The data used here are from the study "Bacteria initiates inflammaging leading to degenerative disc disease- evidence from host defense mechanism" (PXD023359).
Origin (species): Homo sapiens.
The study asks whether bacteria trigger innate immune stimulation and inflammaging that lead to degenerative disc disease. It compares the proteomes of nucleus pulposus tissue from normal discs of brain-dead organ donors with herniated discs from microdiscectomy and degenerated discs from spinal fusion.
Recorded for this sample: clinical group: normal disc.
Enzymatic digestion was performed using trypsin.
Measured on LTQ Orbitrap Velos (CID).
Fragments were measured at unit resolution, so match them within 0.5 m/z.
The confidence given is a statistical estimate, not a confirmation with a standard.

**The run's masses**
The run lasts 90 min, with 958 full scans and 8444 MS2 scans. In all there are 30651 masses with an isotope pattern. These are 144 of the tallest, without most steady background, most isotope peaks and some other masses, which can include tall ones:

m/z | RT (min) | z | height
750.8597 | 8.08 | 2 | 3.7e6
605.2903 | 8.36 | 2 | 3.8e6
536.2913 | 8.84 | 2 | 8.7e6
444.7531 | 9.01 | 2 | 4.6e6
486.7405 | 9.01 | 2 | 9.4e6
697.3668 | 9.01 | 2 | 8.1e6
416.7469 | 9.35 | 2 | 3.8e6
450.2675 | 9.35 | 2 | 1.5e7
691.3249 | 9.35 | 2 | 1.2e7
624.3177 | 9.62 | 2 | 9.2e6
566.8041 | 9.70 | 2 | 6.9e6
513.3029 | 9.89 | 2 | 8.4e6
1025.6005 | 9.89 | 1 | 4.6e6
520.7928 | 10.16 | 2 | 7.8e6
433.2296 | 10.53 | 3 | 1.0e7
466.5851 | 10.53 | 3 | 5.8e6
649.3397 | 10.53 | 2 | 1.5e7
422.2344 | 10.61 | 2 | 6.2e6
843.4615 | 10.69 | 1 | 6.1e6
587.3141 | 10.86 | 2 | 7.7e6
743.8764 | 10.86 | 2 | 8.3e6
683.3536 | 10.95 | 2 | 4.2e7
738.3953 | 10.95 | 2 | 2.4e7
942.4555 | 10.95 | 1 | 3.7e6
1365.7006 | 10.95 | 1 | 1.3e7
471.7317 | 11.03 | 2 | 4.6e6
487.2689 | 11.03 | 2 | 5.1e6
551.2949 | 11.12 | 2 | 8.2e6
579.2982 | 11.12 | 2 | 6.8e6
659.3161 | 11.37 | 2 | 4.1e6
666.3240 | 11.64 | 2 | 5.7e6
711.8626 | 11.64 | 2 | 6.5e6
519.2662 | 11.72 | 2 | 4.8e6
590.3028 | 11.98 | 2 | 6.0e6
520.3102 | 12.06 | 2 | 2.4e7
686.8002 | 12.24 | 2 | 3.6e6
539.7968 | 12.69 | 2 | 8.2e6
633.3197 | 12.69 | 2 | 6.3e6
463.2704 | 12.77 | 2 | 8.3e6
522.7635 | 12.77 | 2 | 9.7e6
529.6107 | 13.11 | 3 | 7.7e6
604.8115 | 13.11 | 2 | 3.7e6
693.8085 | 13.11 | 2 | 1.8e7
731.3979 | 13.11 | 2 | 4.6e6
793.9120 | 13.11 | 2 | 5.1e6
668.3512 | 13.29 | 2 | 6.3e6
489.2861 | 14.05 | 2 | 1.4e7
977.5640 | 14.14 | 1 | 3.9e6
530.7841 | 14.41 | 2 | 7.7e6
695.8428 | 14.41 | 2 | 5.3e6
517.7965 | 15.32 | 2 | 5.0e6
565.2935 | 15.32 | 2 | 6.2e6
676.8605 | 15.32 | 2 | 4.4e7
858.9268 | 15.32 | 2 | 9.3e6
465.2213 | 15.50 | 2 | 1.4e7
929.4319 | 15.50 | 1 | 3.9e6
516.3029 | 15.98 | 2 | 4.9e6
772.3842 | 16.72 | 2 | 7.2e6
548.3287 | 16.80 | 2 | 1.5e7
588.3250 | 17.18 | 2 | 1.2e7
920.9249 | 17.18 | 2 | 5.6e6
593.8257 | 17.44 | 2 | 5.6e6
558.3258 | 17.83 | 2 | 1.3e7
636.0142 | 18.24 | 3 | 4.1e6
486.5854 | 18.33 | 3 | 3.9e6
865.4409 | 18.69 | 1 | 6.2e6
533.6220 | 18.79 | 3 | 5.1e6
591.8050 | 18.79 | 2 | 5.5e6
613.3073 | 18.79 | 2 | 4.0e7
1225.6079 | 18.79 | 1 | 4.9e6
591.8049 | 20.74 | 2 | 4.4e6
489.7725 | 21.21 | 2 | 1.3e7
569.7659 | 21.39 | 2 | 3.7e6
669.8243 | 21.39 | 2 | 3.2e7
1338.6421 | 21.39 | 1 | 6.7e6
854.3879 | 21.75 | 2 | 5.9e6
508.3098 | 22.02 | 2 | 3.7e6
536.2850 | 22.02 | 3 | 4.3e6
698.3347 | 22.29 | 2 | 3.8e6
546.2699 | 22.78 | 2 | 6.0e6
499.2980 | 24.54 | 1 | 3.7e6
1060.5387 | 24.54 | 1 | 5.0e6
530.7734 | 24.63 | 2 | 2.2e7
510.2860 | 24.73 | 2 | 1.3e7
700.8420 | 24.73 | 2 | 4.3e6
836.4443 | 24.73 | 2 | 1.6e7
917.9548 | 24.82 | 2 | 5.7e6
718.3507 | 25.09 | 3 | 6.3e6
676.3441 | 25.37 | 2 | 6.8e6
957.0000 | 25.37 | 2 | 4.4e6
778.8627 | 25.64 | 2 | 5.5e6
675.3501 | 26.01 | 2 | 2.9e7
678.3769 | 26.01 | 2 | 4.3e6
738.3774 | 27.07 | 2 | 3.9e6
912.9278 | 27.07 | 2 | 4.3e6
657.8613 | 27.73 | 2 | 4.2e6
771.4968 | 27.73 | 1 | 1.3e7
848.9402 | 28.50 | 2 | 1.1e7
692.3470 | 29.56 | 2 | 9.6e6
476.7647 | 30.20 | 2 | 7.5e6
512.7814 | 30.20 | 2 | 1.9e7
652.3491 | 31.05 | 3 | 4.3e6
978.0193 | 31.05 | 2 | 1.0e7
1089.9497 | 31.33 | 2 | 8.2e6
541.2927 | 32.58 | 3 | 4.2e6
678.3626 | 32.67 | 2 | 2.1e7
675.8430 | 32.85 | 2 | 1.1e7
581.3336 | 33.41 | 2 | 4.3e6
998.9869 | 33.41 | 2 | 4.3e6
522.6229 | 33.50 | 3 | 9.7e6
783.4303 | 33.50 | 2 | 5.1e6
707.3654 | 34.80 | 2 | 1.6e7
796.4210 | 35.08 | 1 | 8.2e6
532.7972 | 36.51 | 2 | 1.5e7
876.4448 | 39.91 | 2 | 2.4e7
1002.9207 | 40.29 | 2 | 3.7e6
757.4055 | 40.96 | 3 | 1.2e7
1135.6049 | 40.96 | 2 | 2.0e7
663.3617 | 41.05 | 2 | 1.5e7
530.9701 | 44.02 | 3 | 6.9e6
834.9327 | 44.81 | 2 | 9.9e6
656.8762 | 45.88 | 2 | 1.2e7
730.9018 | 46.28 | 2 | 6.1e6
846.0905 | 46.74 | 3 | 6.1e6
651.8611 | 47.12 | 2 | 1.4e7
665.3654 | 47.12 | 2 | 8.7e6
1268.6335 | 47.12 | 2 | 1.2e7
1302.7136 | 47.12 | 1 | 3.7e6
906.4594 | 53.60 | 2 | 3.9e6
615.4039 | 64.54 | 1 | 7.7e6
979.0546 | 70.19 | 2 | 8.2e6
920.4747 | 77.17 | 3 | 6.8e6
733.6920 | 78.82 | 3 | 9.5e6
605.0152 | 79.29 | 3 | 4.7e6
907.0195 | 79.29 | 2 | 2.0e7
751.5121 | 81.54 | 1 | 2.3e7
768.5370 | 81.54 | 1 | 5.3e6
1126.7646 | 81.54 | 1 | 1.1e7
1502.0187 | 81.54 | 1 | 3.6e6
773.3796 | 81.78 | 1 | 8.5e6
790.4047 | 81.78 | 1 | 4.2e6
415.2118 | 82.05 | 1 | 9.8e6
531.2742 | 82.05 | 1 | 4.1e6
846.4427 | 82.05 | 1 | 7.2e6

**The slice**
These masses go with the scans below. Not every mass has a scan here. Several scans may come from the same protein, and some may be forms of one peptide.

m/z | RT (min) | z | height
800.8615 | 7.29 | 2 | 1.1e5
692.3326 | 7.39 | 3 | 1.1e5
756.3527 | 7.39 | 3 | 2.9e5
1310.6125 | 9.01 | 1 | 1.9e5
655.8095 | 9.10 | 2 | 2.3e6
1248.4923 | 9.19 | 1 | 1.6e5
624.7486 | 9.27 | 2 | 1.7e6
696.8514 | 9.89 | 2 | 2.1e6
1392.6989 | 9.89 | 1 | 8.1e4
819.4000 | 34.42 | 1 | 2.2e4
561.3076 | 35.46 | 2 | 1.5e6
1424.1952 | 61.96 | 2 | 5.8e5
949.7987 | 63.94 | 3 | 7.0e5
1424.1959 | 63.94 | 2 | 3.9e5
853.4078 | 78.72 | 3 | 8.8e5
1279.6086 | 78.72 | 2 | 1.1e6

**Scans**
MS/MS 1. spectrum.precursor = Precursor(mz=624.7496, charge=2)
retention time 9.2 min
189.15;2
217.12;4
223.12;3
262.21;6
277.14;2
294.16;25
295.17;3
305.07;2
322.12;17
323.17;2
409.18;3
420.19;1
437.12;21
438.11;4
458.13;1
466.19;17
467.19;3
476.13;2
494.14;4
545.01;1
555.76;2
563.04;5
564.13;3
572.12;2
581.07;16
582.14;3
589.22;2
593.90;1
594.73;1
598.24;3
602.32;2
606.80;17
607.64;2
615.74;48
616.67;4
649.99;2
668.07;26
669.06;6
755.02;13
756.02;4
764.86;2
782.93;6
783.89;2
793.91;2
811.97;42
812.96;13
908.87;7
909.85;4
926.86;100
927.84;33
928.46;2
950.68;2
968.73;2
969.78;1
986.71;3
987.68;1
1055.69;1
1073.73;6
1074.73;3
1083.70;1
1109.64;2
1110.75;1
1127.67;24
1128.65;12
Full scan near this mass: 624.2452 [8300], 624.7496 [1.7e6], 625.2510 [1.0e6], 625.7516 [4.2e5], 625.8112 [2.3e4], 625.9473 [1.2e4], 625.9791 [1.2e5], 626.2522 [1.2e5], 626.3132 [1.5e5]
Match: C[Propionamide]FDGSSDGFSR
Match probability: 99%
Lower-ranked matches: none found
Fragment annotation: 615.74: prec-H2O++, 811.97: y(8), 668.07: b(6) or y(6), 294.16: a(2), 437.12: b(3), 466.19: y(4), 322.12: b(2), 581.07: y(5) or b(5), 755.02: y(7), 812.96: y(8) iso1, 262.21: y(2), 756.02: y(7) iso1, 494.14: b(4), 438.11: b(3) iso1, 409.18: y(3), 467.19: y(4) iso1, 476.13: b(4)-H2O

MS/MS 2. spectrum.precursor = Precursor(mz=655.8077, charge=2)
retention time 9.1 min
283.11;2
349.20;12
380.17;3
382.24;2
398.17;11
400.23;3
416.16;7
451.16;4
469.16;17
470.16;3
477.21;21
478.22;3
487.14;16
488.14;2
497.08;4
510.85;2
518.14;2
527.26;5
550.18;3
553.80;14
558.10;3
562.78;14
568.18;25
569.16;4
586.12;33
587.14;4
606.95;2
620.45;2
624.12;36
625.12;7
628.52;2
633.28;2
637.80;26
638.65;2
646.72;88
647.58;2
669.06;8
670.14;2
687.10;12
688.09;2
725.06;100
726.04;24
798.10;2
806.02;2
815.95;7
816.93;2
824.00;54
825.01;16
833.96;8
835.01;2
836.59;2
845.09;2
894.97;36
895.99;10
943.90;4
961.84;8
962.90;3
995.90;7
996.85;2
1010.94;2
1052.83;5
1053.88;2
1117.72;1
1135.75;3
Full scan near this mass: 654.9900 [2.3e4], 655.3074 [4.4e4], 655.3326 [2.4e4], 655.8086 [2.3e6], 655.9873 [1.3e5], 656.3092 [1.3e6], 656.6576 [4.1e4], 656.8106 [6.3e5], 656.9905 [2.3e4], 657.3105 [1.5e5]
Match: ADAGTAVTFQC[Propionamide]R
Match probability: 99%
Lower-ranked matches: none found
Fragment annotation: 725.06: y(5), 646.72: prec-H2O++, 824.00: y(6), 624.12: y(4), 894.97: y(7), 586.12: b(7), 568.18: b(7)-H2O, 726.04: y(5) iso1, 477.21: y(3), 469.16: b(6)-H2O, 487.14: b(6), 825.01: y(6) iso1, 562.78: y(10)++, 553.80: y(10)-H2O++, 349.20: y(2), 687.10: b(8), 398.17: b(5)-H2O, 895.99: y(7) iso1, 669.06: b(8)-H2O, 625.12: y(4) iso1, 416.16: b(5), 527.26: y(9)++, 587.14: b(7) iso1, 569.16: b(7)-H2O iso1, 558.10: a(7), 470.16: b(6)-H2O iso1, 478.22: y(3) iso1, 670.14: b(8)-H2O iso1, 688.09: b(8) iso1, 488.14: b(6) iso1

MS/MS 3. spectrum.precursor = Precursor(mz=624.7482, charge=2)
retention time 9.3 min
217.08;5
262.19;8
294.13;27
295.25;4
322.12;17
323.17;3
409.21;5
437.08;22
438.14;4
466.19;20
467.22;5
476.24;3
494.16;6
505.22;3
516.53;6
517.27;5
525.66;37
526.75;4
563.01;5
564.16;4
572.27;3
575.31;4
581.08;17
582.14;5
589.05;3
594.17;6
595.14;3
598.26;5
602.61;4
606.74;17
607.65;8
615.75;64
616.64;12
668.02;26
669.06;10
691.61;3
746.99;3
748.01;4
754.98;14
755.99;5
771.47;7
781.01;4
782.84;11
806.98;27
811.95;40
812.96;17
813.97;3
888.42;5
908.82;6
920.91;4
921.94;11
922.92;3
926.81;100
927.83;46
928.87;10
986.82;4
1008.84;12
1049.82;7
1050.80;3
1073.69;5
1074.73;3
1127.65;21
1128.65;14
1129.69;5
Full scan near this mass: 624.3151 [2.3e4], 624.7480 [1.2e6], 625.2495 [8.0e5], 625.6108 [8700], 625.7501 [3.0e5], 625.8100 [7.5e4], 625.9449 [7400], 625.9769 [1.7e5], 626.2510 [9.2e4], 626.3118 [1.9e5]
The same precursor as scan 1 and at about the same time. Recurring here: that scan's b(2), b(3), b(4), y(2), y(4) and y(8).
Match: C[Propionamide]FDGSSDGFSR
Match probability: 99%
Lower-ranked matches: none found
Fragment annotation: 615.75: prec-H2O++, 811.95: y(8), 294.13: a(2), 668.02: b(6) or y(6), 437.08: b(3), 466.19: y(4), 322.12: b(2), 581.08: y(5) or b(5), 812.96: y(8) iso1, 754.98: y(7) or a(7), 262.19: y(2), 494.16: b(4), 467.22: y(4) iso1, 438.14: b(3) iso1

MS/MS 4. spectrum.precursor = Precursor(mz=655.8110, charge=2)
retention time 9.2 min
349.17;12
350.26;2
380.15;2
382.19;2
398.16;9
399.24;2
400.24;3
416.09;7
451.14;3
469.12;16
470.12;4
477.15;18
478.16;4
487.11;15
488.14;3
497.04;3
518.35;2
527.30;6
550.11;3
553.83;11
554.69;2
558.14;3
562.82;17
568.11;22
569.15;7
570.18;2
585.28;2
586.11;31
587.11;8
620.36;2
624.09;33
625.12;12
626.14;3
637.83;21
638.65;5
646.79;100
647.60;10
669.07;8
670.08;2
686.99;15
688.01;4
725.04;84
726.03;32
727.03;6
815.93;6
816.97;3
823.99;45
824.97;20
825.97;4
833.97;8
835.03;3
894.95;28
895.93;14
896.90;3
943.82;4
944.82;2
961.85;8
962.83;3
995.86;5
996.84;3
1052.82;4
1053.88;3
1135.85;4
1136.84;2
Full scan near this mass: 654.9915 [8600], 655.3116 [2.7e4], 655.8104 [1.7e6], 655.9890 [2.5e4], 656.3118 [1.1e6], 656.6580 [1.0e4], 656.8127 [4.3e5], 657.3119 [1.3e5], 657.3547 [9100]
Same precursor as scan 2 and at about the same time. Recurring here: that scan's b(7), b(8), y(2), y(3), y(4), y(5), y(6) and y(10)++.
Match: ADAGTAVTFQC[Propionamide]R
Match probability: 99%
Lower-ranked matches: none found
Fragment annotation: 646.79: prec-H2O++, 725.04: y(5), 823.99: y(6), 624.09: y(4), 726.03: y(5) iso1, 586.11: b(7), 568.11: b(7)-H2O, 824.97: y(6) iso1, 477.15: y(3), 562.82: y(10)++, 469.12: b(6)-H2O, 487.11: b(6), 686.99: b(8), 349.17: y(2), 625.12: y(4) iso1, 553.83: y(10)-H2O++, 398.16: b(5)-H2O, 587.11: b(7) iso1, 669.07: b(8)-H2O, 416.09: b(5), 569.15: b(7)-H2O iso1, 478.16: y(3) iso1, 688.01: b(8) iso1, 470.12: b(6)-H2O iso1, 488.14: b(6) iso1, 558.14: a(7), 670.08: b(8)-H2O iso1, 350.26: y(2) iso1, 399.24: b(5)-H2O iso1

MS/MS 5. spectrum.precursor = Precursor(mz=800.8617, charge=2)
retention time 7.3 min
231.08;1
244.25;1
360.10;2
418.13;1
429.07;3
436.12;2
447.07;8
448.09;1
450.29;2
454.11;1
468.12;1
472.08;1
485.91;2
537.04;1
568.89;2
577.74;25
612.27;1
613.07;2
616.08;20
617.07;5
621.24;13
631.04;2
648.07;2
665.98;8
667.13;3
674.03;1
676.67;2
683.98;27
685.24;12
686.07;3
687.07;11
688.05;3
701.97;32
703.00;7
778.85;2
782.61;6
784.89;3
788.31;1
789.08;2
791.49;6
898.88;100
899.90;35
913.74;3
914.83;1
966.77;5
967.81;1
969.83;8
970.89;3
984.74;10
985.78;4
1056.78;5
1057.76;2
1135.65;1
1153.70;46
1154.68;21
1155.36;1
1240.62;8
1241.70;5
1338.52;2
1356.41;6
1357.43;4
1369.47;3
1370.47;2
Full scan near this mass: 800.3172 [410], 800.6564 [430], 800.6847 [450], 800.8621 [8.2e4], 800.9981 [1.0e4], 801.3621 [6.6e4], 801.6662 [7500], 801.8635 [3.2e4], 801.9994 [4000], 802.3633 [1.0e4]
Match: TEESPSAPDAPTC[Propionamide]PK
Match probability: 99%
Lower-ranked matches: none found
Fragment annotation: 701.97: b(7), 577.74: y(11)++, 616.08: y(5), 621.24: y(12)++, 687.07: y(6), 447.07: b(4), 703.00: b(7) iso1, 617.07: y(5) iso1, 688.05: y(6) iso1, 429.07: b(4)-H2O, 631.04: b(6), 360.10: b(3), 448.09: b(4) iso1

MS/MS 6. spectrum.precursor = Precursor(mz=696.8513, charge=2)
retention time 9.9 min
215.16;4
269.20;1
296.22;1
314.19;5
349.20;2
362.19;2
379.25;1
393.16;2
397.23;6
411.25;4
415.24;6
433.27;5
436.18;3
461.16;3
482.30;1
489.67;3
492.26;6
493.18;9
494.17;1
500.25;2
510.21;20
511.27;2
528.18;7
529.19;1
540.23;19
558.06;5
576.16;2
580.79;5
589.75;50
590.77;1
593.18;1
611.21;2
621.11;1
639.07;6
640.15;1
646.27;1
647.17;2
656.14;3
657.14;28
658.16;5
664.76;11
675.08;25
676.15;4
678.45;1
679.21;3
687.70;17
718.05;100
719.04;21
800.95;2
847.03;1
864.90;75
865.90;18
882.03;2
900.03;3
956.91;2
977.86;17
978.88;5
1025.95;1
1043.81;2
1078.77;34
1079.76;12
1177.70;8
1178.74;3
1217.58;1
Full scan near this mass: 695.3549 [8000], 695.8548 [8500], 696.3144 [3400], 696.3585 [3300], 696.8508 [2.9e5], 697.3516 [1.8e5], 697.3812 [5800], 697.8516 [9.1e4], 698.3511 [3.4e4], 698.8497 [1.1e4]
Match: TLVTIM[Oxidation]PQGSC[Propionamide]R
Match probability: 99%
Lower-ranked matches: none found
Fragment annotation: 718.05: y(6), 864.90: y(7), 589.75: y(10)++, 657.14: b(6)-H2O, 675.08: b(6), 719.04: y(6) iso1, 510.21: b(5)-H2O, 540.23: y(9)++, 865.90: y(7) iso1, 687.70: prec-H2O++, 493.18: y(4), 528.18: b(5), 397.23: b(4)-H2O, 415.24: b(4), 433.27: y(7)++, 314.19: b(3), 658.16: b(6)-H2O iso1, 676.15: b(6) iso1, 215.16: b(2), 489.67: y(8)++, 436.18: y(3), 500.25: a(5), 511.27: b(5)-H2O iso1, 349.20: y(2), 529.19: b(5) iso1, 494.17: y(4) iso1

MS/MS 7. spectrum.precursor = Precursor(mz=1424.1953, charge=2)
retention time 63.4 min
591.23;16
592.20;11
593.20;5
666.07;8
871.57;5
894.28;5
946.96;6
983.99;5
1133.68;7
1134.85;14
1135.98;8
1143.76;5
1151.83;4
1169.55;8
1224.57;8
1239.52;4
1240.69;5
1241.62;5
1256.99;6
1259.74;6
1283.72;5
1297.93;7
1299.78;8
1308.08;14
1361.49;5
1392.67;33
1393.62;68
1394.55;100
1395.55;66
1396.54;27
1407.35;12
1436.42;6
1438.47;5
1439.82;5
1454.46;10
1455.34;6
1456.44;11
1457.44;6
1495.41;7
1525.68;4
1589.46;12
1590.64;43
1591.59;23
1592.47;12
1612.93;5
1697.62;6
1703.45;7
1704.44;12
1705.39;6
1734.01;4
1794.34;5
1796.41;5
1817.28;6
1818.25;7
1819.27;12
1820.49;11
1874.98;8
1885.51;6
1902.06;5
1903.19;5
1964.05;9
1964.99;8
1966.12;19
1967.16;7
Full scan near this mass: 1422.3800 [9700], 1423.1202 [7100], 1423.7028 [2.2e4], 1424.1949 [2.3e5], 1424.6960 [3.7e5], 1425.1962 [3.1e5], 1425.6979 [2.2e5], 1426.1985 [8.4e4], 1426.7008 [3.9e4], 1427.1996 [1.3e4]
Match: AYYNGISLFNNPVPYWEVQ[Deamidated]PATFR
Match probability: 15%
Lower-ranked matches: AYYNGISLFNN[Deamidated]PVPYWEVQPATFR - 10%
Fragment annotation (first sequence): 1394.55: y(11), 1395.55: y(11) iso1, 1590.64: y(13), 1591.59: y(13) iso1, 1966.12: y(16), 591.23: y(5), 1967.16: y(16) iso1, 1239.52: b(11)-H2O

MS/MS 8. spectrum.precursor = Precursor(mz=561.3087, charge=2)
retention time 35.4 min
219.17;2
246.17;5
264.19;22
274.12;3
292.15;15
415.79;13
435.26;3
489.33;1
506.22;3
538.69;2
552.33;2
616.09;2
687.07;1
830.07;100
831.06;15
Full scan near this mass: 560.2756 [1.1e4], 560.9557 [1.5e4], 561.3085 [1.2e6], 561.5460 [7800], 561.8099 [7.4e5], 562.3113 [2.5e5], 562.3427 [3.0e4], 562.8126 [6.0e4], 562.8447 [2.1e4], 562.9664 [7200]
Match: KYPNLM[Oxidation]ALR
Match probability: 90%
Lower-ranked matches: none found
Fragment annotation: 830.07: y(7), 264.19: a(2), 292.15: b(2), 831.06: y(7) iso1, 415.79: y(7)++, 274.12: b(2)-H2O, 506.22: y(4), 552.33: prec-H2O++, 616.09: b(5)

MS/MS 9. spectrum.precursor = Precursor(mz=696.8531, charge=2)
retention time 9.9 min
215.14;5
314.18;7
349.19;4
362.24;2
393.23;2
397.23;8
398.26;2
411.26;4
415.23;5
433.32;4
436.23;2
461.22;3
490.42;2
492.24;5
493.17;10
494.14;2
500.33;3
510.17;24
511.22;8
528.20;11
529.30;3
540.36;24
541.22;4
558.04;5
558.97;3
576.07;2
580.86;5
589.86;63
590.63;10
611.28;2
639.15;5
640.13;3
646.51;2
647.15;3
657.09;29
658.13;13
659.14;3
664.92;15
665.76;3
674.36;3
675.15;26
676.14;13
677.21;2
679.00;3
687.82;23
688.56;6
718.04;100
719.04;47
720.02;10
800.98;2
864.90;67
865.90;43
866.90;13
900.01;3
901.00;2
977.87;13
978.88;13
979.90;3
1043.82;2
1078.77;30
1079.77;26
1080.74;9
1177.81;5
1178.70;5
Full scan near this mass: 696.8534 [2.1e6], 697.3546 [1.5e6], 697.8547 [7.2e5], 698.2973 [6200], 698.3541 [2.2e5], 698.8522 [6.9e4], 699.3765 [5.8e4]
The same precursor as scan 6 and at about the same time. The peaks in common include that scan's b(6), y(2), y(3), y(4), y(6), y(7), y(9)++ and y(10)++.
Match: TLVTIM[Oxidation]PQGSC[Propionamide]R
Match probability: 99%
Lower-ranked matches: none found
Fragment annotation: 718.04: y(6), 864.90: y(7), 589.86: y(10)++, 719.04: y(6) iso1, 865.90: y(7) iso1, 657.09: b(6)-H2O, 675.15: b(6), 510.17: b(5)-H2O, 540.36: y(9)++, 687.82: prec-H2O++, 676.14: b(6) iso1, 658.13: b(6)-H2O iso1, 528.20: b(5), 493.17: y(4), 511.22: b(5)-H2O iso1, 397.23: b(4)-H2O, 314.18: b(3), 415.23: b(4), 215.14: b(2), 349.19: y(2), 500.33: a(5), 529.30: b(5) iso1, 647.15: a(6), 494.14: y(4) iso1, 436.23: y(3), 398.26: b(4)-H2O iso1

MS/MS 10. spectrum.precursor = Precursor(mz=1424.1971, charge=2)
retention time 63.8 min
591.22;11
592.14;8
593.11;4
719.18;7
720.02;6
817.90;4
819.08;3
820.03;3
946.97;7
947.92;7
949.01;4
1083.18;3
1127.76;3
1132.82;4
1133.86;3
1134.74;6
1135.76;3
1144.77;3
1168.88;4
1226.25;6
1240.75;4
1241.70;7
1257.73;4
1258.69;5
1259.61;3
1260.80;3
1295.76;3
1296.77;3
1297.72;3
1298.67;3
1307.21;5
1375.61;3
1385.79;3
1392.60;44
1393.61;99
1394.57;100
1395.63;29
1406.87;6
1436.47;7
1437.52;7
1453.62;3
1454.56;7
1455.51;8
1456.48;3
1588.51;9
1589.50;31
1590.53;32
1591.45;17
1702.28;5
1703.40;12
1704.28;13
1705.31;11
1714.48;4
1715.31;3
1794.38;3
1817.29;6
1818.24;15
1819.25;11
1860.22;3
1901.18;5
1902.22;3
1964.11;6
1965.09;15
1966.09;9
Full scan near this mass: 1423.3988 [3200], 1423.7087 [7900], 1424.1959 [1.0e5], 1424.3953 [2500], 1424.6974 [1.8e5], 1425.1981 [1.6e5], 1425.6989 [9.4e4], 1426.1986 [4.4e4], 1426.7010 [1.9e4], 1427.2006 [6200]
Match: AYYN[Deamidated]GISLFNNPVPYWEVQPATFR
Match probability: 95%
Lower-ranked matches: none found
Fragment annotation: 1394.57: y(11) iso1, 1393.61: y(11), 1590.53: y(13) iso1, 1589.50: y(13), 1965.09: y(16), 591.22: y(5), 1966.09: y(16) iso1, 1455.51: b(13) iso1, 1437.52: b(13)-NH3, 1454.56: b(13), 719.18: y(6), 1436.47: b(13)-H2O, 1258.69: b(11), 1307.21: y(22)++, 1259.61: b(11) iso1, 1375.61: y(11)-H2O, 1083.18: y(18)++

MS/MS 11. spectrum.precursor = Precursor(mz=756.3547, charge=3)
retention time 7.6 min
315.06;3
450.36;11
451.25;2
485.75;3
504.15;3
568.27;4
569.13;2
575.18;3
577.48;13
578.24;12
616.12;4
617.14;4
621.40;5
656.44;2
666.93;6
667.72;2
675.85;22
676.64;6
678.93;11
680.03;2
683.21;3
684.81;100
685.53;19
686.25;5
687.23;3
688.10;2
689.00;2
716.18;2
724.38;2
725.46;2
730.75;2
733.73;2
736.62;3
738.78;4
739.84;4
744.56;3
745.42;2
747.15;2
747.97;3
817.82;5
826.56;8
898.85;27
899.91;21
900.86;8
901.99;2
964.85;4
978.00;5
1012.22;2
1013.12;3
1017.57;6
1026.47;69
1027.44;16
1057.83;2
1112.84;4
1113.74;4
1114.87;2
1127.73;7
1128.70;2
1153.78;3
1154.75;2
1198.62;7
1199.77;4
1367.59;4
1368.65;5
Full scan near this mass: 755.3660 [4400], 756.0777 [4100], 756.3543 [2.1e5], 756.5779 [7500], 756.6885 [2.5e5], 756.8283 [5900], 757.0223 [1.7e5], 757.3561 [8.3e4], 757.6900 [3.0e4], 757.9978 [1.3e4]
Match: SQPPEKTEESPSAPDAPTC[Propionamide]PK
Match probability: 99%
Lower-ranked matches: none found
Fragment annotation: 684.81: b(13)++ or y(19)+++, 1026.47: b(9) or y(19)++, 675.85: b(13)-H2O++, 678.93: y(19)-H2O+++, 450.36: y(8)++, 826.56: b(16)++, 1368.65: b(13), 978.00: y(18)++, 621.40: y(12)++, 485.75: y(9)++

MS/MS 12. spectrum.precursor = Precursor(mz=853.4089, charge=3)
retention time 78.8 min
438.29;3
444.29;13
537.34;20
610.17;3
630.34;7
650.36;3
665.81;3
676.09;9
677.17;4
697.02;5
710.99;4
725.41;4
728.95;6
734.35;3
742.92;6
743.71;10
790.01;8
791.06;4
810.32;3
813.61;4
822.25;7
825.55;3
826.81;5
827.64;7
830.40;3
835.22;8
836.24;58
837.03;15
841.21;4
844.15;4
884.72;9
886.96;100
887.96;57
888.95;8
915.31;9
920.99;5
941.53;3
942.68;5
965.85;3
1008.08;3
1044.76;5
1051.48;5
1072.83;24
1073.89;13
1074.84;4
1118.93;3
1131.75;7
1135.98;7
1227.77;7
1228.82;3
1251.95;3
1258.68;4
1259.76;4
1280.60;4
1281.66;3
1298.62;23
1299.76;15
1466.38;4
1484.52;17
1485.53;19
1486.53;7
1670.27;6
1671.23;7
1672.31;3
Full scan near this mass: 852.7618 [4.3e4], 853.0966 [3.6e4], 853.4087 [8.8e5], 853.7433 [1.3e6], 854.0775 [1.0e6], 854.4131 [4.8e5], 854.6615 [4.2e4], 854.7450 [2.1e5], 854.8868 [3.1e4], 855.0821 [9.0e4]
Match: EGTPASWTGDLLAWWPNPQEFR
Match probability: 99%
Lower-ranked matches: none found
Fragment annotation: 886.96: y(7) or b(9), 836.24: y(13)++ or b(15)++, 537.34: y(8)++, 1485.53: b(14), 444.29: y(7)++ or b(9)++, 743.71: b(14)++, 676.09: y(5), 915.31: y(15)++, 884.72: b(16)++, 790.01: y(6), 1486.53: b(14) iso1, 1135.98: y(19)++, 728.95: b(7), 710.99: b(7)-H2O, 677.17: y(5) iso1, 791.06: y(6) iso1, 650.36: b(13)++, 1118.93: b(20)++, 665.81: y(10)++

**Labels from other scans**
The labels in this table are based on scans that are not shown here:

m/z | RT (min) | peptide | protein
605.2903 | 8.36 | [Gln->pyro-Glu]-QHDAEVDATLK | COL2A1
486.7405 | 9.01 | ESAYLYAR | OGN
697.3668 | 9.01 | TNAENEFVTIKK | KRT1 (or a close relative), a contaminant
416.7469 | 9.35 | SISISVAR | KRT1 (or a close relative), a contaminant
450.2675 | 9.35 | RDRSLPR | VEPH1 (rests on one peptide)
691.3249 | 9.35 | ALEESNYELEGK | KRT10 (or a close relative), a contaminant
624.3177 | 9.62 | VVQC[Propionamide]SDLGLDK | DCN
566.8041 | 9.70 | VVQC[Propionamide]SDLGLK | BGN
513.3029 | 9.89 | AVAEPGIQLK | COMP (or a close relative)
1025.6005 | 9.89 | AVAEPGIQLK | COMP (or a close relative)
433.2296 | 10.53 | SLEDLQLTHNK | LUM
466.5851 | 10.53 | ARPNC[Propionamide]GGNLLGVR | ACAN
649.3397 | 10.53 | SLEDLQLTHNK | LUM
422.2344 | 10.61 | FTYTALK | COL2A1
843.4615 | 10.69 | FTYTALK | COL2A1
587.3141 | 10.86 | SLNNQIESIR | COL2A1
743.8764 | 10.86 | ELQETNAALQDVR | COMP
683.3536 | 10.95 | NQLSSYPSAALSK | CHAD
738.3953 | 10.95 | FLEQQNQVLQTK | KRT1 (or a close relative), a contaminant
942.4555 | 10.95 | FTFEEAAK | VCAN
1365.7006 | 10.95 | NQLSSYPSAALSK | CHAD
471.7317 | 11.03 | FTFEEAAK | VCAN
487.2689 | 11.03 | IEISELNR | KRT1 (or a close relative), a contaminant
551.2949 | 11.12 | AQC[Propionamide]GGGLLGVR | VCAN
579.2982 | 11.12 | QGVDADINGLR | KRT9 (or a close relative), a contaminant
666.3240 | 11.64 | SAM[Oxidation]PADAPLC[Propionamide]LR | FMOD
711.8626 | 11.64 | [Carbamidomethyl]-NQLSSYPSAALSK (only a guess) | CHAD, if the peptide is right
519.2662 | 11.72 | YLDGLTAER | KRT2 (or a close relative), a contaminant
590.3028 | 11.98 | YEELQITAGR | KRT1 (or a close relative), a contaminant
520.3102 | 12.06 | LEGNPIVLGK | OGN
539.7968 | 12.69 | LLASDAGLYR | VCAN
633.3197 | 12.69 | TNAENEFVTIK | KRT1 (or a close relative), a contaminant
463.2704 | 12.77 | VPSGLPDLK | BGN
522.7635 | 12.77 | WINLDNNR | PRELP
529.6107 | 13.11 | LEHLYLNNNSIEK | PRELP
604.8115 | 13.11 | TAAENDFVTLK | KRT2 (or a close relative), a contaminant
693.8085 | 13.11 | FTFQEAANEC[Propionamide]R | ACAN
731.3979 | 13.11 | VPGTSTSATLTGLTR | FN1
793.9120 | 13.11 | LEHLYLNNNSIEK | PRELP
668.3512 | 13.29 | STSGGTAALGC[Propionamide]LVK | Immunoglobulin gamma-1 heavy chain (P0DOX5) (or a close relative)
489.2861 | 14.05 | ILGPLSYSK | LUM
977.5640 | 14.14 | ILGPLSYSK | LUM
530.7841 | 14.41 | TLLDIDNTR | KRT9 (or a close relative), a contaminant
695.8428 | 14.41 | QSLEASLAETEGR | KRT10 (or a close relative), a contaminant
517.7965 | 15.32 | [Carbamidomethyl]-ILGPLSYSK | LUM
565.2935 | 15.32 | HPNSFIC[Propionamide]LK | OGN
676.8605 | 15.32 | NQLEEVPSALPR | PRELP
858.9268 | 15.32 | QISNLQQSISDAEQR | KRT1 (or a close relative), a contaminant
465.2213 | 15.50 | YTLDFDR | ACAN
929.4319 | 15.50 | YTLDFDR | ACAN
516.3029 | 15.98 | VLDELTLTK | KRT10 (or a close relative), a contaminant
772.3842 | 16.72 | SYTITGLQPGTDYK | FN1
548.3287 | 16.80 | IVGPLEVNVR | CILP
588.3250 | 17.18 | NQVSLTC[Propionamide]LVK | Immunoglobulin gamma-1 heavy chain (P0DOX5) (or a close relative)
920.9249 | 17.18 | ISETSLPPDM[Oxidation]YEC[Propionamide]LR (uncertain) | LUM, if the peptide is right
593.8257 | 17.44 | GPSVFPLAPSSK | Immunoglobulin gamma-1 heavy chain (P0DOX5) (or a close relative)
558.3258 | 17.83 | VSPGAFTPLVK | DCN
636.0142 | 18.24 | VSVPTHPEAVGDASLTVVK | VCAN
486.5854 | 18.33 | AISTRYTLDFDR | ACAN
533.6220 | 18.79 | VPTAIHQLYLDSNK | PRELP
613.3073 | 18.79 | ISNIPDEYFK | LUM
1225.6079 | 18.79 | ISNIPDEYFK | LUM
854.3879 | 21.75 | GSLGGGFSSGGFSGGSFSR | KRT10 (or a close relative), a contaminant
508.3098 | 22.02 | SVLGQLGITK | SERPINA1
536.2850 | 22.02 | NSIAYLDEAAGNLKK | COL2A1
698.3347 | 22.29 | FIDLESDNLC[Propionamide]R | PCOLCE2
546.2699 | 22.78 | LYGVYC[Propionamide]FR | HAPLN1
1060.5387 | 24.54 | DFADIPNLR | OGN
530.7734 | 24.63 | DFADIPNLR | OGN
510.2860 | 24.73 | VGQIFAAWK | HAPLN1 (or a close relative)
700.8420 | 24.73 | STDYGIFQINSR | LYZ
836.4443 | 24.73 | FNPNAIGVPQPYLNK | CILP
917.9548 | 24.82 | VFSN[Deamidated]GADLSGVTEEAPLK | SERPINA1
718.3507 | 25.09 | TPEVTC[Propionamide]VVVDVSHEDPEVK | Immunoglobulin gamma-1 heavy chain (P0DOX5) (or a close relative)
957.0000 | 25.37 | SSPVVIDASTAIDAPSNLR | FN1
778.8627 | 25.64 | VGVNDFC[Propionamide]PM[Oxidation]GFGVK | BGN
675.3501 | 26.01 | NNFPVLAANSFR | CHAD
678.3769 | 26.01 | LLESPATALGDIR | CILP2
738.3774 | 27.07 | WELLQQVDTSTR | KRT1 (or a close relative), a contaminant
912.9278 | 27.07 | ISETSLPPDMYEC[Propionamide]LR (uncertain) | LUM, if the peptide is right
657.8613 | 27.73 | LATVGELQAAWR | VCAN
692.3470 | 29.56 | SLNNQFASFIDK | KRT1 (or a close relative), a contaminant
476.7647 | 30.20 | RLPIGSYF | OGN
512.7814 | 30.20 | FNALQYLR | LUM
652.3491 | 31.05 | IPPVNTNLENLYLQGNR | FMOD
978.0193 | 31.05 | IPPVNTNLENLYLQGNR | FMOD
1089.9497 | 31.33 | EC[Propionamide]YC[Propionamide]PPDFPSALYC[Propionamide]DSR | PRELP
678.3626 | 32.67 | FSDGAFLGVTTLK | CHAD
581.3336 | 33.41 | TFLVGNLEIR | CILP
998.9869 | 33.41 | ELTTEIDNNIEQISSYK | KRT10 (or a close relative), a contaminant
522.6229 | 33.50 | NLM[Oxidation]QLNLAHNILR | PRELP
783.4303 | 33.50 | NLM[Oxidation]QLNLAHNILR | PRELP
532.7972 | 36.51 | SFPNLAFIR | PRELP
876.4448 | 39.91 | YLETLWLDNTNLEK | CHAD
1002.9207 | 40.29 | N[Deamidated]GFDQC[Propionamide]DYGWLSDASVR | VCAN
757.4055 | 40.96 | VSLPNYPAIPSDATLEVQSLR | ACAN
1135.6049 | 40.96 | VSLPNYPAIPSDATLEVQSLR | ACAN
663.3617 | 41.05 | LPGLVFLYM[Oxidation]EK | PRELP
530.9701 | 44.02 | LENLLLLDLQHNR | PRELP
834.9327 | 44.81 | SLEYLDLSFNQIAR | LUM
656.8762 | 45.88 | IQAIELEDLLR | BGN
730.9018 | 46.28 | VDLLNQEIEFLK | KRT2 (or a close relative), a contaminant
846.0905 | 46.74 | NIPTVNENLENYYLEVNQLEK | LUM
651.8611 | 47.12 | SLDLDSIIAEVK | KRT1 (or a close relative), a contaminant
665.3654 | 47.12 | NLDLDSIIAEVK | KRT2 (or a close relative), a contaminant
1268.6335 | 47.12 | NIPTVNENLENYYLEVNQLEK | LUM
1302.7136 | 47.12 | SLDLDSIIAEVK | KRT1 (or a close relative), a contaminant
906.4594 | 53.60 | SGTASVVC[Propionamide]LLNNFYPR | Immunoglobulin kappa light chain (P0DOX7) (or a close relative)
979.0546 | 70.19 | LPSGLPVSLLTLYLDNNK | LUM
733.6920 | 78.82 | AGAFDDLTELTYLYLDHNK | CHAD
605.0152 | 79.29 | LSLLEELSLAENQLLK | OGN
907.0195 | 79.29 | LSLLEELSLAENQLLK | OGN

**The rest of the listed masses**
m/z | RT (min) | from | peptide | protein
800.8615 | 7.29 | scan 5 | TEESPSAPDAPTC[Propionamide]PK | PCOLCE
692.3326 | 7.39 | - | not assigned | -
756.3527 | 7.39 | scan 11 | SQPPEKTEESPSAPDAPTC[Propionamide]PK | PCOLCE
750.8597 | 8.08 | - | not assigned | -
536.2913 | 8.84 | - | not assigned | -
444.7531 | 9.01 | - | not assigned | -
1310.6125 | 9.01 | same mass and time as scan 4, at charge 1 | ADAGTAVTFQC[Propionamide]R | CILP2
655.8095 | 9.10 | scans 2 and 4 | ADAGTAVTFQC[Propionamide]R | CILP2
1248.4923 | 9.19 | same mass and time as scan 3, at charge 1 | C[Propionamide]FDGSSDGFSR | CILP2
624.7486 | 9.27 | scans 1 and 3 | C[Propionamide]FDGSSDGFSR | CILP2
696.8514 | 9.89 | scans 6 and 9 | TLVTIM[Oxidation]PQGSC[Propionamide]R | CILP2
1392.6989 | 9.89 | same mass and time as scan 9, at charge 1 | TLVTIM[Oxidation]PQGSC[Propionamide]R | CILP2
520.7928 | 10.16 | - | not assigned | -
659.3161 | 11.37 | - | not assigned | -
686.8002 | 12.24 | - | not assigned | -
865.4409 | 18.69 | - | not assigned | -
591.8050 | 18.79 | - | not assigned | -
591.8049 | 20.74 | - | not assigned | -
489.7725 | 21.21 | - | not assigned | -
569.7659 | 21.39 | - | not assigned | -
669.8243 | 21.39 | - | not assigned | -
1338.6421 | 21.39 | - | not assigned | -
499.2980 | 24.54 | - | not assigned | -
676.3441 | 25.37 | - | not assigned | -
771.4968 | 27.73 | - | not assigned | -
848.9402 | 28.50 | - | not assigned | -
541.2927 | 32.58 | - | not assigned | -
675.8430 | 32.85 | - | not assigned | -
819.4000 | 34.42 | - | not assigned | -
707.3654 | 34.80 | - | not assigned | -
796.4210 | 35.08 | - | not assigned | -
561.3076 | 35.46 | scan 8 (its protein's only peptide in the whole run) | KYPNLM[Oxidation]ALR | ZNF646 (rests on one peptide)
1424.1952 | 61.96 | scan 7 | AYYNGISLFNNPVPYWEVQ[Deamidated]PATFR (only a guess) | BGN, if the peptide is right
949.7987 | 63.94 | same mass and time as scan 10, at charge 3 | AYYN[Deamidated]GISLFNNPVPYWEVQPATFR | BGN
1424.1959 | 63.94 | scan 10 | AYYN[Deamidated]GISLFNNPVPYWEVQPATFR | BGN
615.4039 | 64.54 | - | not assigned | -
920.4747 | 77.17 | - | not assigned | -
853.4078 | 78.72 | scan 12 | EGTPASWTGDLLAWWPNPQEFR | CILP2
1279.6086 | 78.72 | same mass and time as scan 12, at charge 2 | EGTPASWTGDLLAWWPNPQEFR | CILP2
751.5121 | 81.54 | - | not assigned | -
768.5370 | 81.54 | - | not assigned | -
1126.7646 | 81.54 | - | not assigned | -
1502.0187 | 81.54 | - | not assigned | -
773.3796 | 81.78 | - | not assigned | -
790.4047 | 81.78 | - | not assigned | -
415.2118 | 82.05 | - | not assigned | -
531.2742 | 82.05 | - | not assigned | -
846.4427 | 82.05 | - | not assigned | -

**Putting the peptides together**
- Scans 1, 2, 3, 4, 6, 9 and 12: 4 peptides of Cartilage intermediate layer protein 2 (CILP2, Q8IUL8). These scans cover residues 916-937, 1008-1019, 1080-1090 and 1094-1105 of its 1156 residues.
- Scans 5 and 11: 2 peptides of Procollagen C-endopeptidase enhancer 1 (PCOLCE, Q15113). These scans cover residues 300-320 of its 449 residues.